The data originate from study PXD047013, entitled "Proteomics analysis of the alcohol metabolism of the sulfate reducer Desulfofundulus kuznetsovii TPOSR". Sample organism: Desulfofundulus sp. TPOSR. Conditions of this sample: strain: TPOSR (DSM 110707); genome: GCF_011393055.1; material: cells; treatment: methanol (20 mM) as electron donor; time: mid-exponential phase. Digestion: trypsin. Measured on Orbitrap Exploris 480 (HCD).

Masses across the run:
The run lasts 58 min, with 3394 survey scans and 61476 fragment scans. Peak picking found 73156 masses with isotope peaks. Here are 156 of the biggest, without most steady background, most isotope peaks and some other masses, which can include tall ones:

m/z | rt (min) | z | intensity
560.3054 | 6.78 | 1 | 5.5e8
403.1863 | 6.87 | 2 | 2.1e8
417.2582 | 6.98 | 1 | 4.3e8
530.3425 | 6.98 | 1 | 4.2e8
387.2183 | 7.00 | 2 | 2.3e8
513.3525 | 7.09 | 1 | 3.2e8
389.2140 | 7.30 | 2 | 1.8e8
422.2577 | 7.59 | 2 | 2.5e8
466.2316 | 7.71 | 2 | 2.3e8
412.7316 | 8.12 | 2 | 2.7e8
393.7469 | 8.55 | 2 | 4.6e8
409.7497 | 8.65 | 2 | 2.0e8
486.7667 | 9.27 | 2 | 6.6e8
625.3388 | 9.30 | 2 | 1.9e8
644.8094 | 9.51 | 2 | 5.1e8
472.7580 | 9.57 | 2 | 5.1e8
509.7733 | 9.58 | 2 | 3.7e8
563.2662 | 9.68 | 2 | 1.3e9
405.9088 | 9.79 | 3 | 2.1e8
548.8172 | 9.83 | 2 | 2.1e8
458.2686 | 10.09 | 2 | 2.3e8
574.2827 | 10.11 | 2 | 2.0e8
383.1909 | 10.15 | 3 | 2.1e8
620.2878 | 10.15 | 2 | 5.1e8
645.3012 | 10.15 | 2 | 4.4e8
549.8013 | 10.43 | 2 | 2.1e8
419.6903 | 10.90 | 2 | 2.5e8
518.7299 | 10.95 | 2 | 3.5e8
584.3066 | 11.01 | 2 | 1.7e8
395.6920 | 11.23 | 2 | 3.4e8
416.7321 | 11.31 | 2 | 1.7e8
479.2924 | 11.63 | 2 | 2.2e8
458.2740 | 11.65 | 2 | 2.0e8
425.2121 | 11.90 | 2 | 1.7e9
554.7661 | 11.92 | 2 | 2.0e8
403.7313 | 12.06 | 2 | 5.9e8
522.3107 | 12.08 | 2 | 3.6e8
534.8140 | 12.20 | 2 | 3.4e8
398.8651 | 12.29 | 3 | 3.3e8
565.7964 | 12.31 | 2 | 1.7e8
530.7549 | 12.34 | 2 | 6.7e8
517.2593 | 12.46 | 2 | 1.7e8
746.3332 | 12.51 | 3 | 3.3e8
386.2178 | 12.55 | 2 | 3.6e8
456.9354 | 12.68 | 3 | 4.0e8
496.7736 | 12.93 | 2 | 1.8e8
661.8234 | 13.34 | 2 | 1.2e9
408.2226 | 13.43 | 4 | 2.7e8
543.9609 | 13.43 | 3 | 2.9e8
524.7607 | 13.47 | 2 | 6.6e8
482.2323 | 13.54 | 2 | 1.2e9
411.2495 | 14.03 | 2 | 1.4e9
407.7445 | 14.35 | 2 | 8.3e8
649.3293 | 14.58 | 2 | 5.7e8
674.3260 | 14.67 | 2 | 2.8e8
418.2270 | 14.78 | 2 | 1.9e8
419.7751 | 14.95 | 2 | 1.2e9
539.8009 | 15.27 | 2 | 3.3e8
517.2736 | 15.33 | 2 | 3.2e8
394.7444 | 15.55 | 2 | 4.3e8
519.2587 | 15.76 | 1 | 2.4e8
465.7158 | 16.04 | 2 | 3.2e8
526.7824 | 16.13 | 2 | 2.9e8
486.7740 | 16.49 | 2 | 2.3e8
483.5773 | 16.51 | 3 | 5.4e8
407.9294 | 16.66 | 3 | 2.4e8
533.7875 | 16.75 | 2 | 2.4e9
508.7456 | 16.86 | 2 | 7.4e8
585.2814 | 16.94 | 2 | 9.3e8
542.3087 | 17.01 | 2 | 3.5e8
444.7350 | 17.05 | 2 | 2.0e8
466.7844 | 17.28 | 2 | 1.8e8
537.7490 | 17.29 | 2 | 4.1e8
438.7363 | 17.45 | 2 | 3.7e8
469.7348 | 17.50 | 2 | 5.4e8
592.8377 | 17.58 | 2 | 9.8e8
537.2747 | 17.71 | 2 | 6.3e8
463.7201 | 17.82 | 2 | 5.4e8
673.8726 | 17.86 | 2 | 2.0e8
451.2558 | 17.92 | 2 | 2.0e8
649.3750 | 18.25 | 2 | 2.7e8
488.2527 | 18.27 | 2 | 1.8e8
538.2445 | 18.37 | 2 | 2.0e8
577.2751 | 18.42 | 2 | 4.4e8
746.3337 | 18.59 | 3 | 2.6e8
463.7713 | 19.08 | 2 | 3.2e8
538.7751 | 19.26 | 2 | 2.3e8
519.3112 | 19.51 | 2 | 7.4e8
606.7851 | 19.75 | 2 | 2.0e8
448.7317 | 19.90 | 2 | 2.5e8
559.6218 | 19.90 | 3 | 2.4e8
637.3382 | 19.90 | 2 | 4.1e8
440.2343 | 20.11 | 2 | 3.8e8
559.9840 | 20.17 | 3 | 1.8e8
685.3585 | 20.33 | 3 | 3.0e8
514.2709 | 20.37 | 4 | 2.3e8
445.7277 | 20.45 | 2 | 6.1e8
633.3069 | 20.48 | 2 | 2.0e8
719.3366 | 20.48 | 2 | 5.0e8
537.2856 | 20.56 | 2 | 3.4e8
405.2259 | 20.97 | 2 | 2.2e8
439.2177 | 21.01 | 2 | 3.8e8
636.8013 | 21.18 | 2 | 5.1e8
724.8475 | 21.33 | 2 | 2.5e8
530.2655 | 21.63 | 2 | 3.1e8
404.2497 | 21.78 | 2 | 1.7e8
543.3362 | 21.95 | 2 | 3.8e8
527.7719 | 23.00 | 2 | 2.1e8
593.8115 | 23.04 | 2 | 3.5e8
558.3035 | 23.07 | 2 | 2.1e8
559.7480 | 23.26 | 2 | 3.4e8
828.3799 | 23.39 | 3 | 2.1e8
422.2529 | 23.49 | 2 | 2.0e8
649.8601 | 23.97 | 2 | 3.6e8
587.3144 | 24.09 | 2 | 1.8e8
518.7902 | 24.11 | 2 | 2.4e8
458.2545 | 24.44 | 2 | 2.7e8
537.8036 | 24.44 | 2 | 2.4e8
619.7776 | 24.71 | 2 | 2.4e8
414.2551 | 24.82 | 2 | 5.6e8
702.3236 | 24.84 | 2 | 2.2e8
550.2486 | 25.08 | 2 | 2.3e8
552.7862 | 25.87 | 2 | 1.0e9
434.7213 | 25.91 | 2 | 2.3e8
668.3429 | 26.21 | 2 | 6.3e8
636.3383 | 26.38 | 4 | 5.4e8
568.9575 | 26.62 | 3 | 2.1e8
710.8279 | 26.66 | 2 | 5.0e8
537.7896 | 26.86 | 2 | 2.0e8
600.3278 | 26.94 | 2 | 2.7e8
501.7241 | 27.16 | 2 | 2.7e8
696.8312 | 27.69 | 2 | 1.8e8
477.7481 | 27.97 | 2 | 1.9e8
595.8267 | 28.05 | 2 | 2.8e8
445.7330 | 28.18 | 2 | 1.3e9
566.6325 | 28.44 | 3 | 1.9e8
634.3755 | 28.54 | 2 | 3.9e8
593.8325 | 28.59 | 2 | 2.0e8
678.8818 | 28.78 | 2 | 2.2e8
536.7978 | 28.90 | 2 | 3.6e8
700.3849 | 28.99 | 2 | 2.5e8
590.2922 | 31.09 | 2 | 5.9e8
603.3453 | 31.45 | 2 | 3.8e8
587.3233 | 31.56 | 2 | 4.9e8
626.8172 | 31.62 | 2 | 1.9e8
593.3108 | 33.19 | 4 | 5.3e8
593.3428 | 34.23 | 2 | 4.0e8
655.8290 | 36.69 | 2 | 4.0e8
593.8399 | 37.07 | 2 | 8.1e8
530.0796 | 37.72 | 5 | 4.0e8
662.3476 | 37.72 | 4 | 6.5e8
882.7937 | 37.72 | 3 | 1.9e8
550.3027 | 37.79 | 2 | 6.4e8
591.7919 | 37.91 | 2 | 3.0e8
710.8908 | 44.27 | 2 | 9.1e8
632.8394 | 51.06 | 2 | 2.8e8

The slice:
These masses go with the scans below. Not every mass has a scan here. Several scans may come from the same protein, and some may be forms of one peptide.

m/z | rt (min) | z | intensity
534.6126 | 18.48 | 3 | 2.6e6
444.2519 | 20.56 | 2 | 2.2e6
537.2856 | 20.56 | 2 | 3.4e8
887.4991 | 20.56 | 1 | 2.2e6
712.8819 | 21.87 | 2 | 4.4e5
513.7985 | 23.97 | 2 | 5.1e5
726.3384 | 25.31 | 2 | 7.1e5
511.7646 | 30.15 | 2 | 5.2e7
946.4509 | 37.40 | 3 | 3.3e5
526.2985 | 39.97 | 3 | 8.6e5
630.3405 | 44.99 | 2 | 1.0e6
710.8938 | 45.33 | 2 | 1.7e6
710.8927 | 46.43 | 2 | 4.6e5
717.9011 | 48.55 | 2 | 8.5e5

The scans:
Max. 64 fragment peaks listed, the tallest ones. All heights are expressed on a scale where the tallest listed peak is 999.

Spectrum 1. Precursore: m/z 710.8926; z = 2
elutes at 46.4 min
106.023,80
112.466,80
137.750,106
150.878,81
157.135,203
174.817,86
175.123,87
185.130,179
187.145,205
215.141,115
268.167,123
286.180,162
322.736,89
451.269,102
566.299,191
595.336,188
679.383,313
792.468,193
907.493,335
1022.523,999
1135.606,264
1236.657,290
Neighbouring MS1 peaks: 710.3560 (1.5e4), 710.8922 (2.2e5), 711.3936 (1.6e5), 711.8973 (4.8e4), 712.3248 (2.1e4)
Call: LATLEDVIDIYR (prob. 0.98)
What each peak is: a2 157.14, y1 175.12, b2 185.13, int. TL-CO 187.15, int. TL 215.14, b3-H2O 268.17, b3 286.18, y3 451.27, y4 566.30, y5 679.38, y8 1022.52, y9 1135.61, y10 1236.66

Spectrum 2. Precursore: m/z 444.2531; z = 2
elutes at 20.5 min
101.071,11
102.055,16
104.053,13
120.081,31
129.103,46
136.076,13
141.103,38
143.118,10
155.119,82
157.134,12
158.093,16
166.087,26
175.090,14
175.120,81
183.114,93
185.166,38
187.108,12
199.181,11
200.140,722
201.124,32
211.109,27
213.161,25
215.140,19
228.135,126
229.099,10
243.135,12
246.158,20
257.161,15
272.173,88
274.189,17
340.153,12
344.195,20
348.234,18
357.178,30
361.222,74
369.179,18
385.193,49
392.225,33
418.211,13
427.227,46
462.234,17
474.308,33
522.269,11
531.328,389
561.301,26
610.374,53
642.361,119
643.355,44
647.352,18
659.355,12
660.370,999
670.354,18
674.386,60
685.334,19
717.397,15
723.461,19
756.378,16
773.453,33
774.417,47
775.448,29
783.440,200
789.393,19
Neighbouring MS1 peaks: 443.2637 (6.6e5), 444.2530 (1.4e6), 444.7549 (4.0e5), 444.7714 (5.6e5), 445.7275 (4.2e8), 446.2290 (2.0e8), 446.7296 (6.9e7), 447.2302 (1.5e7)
Call: NIEGLSVR (prob. 0.99)
What each peak is: Imm-E 102.06, y1-NH3 158.09, y1 175.12, int. LS-H2O 183.11, int. SV 187.11, a2 200.14, int. LS 201.12, b2-NH3 211.11, int. IE-CO 215.14, b2 228.14, int. IE 243.14, y2-NH3 257.16, y2 274.19, b3-NH3 340.15, y3-NH3 344.20, b3 357.18, y3 361.22, y4 474.31, y5 531.33, y6-H2O 642.36, y6 660.37, y7 773.45

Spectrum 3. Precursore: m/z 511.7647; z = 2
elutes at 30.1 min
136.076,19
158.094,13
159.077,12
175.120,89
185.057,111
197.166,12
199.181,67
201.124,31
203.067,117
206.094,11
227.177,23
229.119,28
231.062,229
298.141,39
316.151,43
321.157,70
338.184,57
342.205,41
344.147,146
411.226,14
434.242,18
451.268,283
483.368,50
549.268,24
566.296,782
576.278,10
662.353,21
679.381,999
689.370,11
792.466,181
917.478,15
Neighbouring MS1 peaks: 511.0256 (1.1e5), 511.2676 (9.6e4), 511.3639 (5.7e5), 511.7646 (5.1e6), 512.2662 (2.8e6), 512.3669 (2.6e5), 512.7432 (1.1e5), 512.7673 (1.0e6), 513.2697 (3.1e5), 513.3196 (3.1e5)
Against scan 1, the neutral mass is about 398.26 Da lighter. The peaks in common include scan 1's y1, y3, y4 and y5.
Call: EDVIDIYR (prob. 0.99)
What each peak is: Imm-Y 136.08, y1-NH3 158.09, y1 175.12, int. ID-CO 201.12, int. ID 229.12, a3 316.15, y2-NH3 321.16, y2 338.18, int. IDI 342.21, b3 344.15, y3-NH3 434.24, y3 451.27, y4-NH3 549.27, y4 566.30, y5-NH3 662.35, y5 679.38

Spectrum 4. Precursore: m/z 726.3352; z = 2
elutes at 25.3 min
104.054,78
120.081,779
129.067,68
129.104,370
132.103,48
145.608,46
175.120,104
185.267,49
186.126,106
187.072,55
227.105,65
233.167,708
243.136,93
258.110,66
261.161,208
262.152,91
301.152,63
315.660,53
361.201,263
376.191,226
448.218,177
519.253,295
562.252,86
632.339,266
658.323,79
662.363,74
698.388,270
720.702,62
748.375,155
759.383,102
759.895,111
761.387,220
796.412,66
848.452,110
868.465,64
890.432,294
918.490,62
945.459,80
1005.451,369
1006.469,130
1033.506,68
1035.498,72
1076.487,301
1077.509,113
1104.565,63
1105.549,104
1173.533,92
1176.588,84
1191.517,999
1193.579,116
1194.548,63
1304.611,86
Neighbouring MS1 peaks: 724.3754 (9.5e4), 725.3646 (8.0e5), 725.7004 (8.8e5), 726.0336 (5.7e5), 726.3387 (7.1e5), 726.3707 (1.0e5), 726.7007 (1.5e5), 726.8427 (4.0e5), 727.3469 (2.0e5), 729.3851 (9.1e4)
Call: FLDADEELAGESR (prob. 0.90)
What each peak is: Imm-F 120.08, int. AG 129.07, y1 175.12, int. DA 187.07, a2 233.17, int. EL 243.14, int. AGE 258.11, b2 261.16, y2 262.15, b3 376.19, y4 448.22, y5 519.25, b5 562.25, y6 632.34, y7 761.39, y8 890.43, y9 1005.45, y10 1076.49, y11 1191.52, y12 1304.61

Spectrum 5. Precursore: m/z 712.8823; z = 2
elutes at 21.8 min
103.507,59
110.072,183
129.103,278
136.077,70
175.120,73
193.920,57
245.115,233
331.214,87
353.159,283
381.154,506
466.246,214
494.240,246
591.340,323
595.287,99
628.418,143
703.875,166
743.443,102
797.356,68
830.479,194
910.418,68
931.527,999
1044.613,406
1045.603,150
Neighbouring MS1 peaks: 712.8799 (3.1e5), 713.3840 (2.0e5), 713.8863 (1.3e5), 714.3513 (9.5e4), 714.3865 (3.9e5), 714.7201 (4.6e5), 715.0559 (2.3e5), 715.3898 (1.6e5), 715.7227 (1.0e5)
Call: GGEHITSDLAIGVR (prob. 0.99)
What each peak is: Imm-H 110.07, y1 175.12, y3 331.21, a4 353.16, b4 381.15, a5 466.25, b5 494.24, y11++ 591.34, b6 595.29, y6 628.42, precursor-H2O++ 703.88, y7 743.44, y8 830.48, y9 931.53, y10 1044.61

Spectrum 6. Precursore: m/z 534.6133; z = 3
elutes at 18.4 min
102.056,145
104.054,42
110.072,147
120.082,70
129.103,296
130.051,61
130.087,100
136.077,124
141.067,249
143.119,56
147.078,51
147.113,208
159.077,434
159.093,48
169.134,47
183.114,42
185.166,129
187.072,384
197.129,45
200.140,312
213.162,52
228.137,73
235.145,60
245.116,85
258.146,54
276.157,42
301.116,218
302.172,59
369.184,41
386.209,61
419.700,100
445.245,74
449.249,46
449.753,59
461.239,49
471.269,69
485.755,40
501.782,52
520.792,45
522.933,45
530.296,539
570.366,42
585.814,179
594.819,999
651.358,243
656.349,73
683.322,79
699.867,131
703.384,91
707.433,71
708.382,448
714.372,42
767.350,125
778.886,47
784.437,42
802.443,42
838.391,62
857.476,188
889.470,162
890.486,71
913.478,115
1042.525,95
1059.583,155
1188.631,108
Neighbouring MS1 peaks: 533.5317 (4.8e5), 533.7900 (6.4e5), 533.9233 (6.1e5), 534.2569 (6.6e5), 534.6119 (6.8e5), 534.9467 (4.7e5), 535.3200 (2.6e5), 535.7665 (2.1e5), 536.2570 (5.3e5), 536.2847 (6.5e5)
Call: GENIEGLSVREAAEK (prob. 0.99)
What each peak is: Imm-E 102.06, y1-H2O 129.10, y1-NH3 130.09, y1 147.11, a2 159.08, b2 187.07, int. NI-CO 200.14, int. NI 228.14, y2-H2O 258.15, y2 276.16, b3 301.12, y8++ 445.25, y9++ 501.78, y10++ 530.30, y11-H2O++ 585.81, y11++ 594.82, y12++ 651.36, y13-NH3++ 699.87, y6 703.38, y13++ 708.38, y7-H2O 784.44, y7 802.44, y8 889.47, y10 1059.58, y11 1188.63

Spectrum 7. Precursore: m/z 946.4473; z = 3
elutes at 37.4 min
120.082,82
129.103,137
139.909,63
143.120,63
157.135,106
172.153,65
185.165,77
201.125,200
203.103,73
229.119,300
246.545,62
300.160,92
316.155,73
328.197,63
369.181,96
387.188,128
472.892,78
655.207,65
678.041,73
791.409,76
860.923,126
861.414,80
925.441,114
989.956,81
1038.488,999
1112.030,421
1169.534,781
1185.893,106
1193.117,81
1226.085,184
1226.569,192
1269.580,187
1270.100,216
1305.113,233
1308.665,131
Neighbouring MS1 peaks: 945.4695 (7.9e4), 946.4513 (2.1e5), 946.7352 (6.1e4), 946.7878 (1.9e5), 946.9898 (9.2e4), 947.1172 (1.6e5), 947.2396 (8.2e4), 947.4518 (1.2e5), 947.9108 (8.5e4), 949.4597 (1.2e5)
Call: VEASIDFPEEGIEEATREDMVESVR (prob. 0.90)
What each peak is: Imm-F 120.08, a2 201.13, b2 229.12, b3 300.16, int. SID 316.16, b4-H2O 369.18, b4 387.19, y15++ 860.92, y16++ 925.44, y17++ 989.96, y18++ 1038.49, y19++ 1112.03, y20++ 1169.53, y21++ 1226.09, y22++ 1269.58, y23++ 1305.11

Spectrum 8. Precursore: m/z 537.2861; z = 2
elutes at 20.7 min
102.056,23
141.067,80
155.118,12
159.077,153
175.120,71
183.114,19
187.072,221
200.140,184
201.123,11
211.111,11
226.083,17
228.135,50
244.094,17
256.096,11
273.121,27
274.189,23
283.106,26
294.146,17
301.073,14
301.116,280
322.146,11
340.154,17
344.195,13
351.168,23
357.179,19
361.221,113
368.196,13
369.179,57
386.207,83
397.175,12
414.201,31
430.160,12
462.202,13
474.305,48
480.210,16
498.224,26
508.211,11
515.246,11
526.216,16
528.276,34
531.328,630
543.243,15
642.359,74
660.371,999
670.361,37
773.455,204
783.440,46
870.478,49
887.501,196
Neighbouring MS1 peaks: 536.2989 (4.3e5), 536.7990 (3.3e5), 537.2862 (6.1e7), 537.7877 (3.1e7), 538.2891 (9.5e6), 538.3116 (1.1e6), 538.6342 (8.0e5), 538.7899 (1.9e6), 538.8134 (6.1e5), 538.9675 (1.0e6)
Compared with scan 2, the neutral mass is about 186.07 Da heavier. The two peak together, so the shorter may have broken off the longer in the ion source. Recurring here: that scan's y1, y2, y3, y4, y5, y6 and y7. Moved by the same mass: scan 2's b2 to 414.20 (b4 here), b3 to 543.24 (b5 here).
Call: GENIEGLSVR (prob. 0.99)
What each peak is: Imm-E 102.06, a2 159.08, y1 175.12, int. LS-H2O 183.11, b2 187.07, int. NI-CO 200.14, int. LS 201.12, int. EN-H2O 226.08, int. NI 228.14, int. EN 244.09, a3 273.12, y2 274.19, b3-H2O 283.11, b3 301.12, y3-NH3 344.20, int. ENI 357.18, y3 361.22, a4 386.21, b4-NH3 397.18, b4 414.20, y4 474.31, a5 515.25, b5-NH3 526.22, precursor-H2O++ 528.28, y5 531.33, b5 543.24, y6-H2O 642.36, y6 660.37, y7 773.46, y8-NH3 870.48, y8 887.50

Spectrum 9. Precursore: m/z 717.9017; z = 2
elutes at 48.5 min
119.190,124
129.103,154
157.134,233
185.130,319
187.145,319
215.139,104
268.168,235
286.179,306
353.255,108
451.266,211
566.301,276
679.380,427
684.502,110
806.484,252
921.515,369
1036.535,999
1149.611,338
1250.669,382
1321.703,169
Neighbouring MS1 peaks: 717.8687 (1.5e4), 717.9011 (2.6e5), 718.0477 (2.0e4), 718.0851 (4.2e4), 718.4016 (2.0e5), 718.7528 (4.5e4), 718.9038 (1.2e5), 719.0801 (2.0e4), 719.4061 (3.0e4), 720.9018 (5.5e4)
Against scan 1, this peptide measures about 14.02 Da heavier. Recurring here: scan 1's b2, b3, y3, y4 and y5. Moved by the same mass: that scan's y8 to 1036.54, y9 to 1149.61, y10 to 1250.67.
Call: LATLED(+14.02)VIDIYR (prob. 0.70) or LATLE(+14.02)DVIDIYR (prob. 0.20)
Same sequence; the site is what is uncertain.
What each peak is under the best match: a2 157.13, b2 185.13, int. TL-CO 187.15, int. TL 215.14, b3-H2O 268.17, b3 286.18, y3 451.27, y4 566.30, y5 679.38, y8 1036.54, y9 1149.61, y10 1250.67, y11 1321.70

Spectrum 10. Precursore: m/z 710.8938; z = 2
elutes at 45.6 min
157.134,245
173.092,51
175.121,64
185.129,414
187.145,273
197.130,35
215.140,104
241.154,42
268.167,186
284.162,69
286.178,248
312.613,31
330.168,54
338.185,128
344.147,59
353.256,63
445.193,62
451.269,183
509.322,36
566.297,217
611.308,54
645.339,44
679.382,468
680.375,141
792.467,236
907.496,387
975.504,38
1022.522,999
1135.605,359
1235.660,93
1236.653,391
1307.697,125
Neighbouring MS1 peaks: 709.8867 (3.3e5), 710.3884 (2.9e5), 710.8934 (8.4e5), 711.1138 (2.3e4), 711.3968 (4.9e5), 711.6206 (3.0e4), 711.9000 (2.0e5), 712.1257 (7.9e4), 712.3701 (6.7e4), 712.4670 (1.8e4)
Same precursor as scan 1. Recurring here: that scan's b3, y1, y3, y4, y5, y8, y9 and y10.
Call: LATLEDVIDIYR (prob. 0.95)
What each peak is: a2 157.13, int. AT 173.09, y1 175.12, b2 185.13, int. TL-CO 187.15, int. TL-H2O 197.13, int. TL 215.14, b3-H2O 268.17, b3 286.18, y2 338.19, int. EDV 344.15, y3 451.27, y4 566.30, y11-H2O++ 645.34, y5 679.38, y8 1022.52, y9 1135.61, y10 1236.65, y11 1307.70

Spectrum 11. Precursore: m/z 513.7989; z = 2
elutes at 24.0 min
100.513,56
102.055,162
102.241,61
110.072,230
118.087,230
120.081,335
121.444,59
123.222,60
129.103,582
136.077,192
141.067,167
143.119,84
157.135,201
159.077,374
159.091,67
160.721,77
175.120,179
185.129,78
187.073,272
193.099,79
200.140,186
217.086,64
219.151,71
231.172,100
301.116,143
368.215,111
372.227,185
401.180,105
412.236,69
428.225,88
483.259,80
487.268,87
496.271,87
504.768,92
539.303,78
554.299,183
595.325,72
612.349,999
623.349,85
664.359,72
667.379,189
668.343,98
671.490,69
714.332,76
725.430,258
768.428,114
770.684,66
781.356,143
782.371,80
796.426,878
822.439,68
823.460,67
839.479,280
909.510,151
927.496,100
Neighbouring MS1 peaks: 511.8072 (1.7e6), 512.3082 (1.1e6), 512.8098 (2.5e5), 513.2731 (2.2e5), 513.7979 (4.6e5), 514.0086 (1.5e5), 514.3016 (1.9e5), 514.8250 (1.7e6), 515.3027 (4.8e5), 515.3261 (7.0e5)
Call: KPEQALEIV (prob. 0.99)
What each peak is: Imm-E 102.06, y1 118.09, y2 231.17, b4 483.26, b5 554.30, b6 667.38, a7 768.43, b7 796.43, b8 909.51

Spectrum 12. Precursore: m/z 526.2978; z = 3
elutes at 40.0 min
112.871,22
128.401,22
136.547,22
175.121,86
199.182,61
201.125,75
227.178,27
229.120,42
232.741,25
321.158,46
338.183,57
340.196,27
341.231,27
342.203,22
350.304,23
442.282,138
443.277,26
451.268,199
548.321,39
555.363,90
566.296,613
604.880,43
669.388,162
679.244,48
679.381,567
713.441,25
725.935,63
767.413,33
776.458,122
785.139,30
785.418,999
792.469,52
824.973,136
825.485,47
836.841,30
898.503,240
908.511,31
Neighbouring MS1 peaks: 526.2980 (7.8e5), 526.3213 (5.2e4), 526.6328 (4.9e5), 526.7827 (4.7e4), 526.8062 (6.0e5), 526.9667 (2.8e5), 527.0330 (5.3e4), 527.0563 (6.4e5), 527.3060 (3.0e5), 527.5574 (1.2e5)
Relative to scan 10, this peptide measures about 156.10 Da heavier. Recurring here: scan 10's y1, y2, y3, y4 and y5. Shifted by that mass: that scan's b2 to 341.23 (b3 here), b3 to 442.28 (b4 here).
Call: RLATLEDVIDIYR (prob. 0.99)
What each peak is: y1 175.12, int. ID-CO 201.13, int. ID 229.12, y2-NH3 321.16, y2 338.18, y5++ 340.20, b3 341.23, int. IDI 342.20, b4 442.28, y3 451.27, b5 555.36, y4 566.30, y5 679.38, b8 898.50

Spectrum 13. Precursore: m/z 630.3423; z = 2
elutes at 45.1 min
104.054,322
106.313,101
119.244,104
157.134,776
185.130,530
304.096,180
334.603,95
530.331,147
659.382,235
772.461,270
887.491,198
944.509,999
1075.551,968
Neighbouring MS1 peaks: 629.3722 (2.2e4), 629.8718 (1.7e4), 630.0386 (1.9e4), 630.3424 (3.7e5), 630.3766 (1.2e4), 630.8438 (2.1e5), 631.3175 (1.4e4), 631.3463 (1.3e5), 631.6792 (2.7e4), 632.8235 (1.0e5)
Call: AIMGDLEELLR (prob. 0.99)
What each peak is: Imm-M 104.05, a2 157.13, b2 185.13, int. MGD 304.10, y4 530.33, y5 659.38, y6 772.46, y7 887.49, y8 944.51, y9 1075.55

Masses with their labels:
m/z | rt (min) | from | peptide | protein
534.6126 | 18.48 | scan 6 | GENIEGLSVREAAEK | Iron-containing alcohol dehydrogenase (A0A6N7IMC2)
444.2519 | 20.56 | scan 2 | NIEGLSVR | Iron-containing alcohol dehydrogenase (A0A6N7IMC2)
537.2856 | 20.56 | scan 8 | GENIEGLSVR | Iron-containing alcohol dehydrogenase (A0A6N7IMC2)
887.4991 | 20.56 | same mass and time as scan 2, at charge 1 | NIEGLSVR | Iron-containing alcohol dehydrogenase (A0A6N7IMC2)
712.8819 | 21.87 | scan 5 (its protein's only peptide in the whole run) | GGEHITSDLAIGVR | ftsA (rests on one peptide)
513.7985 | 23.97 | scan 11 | KPEQALEIV | Glycosyltransferase involved in cell wall bisynthesis (A0A1M6D5L8)
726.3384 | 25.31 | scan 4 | FLDADEELAGESR | Glycosyltransferase involved in cell wall bisynthesis (A0A1M6D5L8)
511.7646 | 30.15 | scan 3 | EDVIDIYR | Iron-containing alcohol dehydrogenase (A0A6N7IMC2)
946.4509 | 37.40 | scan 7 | VEASIDFPEEGIEEATREDMVESVR | mnmE
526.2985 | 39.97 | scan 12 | RLATLEDVIDIYR | Iron-containing alcohol dehydrogenase (A0A6N7IMC2)
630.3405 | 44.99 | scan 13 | AIMGDLEELLR | mnmE
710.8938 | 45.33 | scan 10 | LATLEDVIDIYR | Iron-containing alcohol dehydrogenase (A0A6N7IMC2)
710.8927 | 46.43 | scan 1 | LATLEDVIDIYR | Iron-containing alcohol dehydrogenase (A0A6N7IMC2)
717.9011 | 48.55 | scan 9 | LATLED(+14.02)VIDIYR (site uncertain) | Iron-containing alcohol dehydrogenase (A0A6N7IMC2)

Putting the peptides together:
- Scans 1, 2, 3, 6, 8, 9, 10 and 12: 6 peptides of Iron-containing alcohol dehydrogenase (GFC01_00315, A0A6N7IMC2, Desulfofundulus thermobenzoicus). These scans cover residues 312-326 and 372-384 of its 387 residues.
- Scans 4 and 11: 2 peptides of Glycosyltransferase involved in cell wall bisynthesis (SAMN02745219_00829, A0A1M6D5L8, Desulfofundulus thermosubterraneus). These scans cover residues 81-93 and 257-265 of its 658 residues.
- Scans 7 and 13: 2 peptides of tRNA modification GTPase MnmE (mnmE, A0A1M6D2D5, Desulfofundulus thermosubterraneus). These scans cover residues 176-211 of its 461 residues.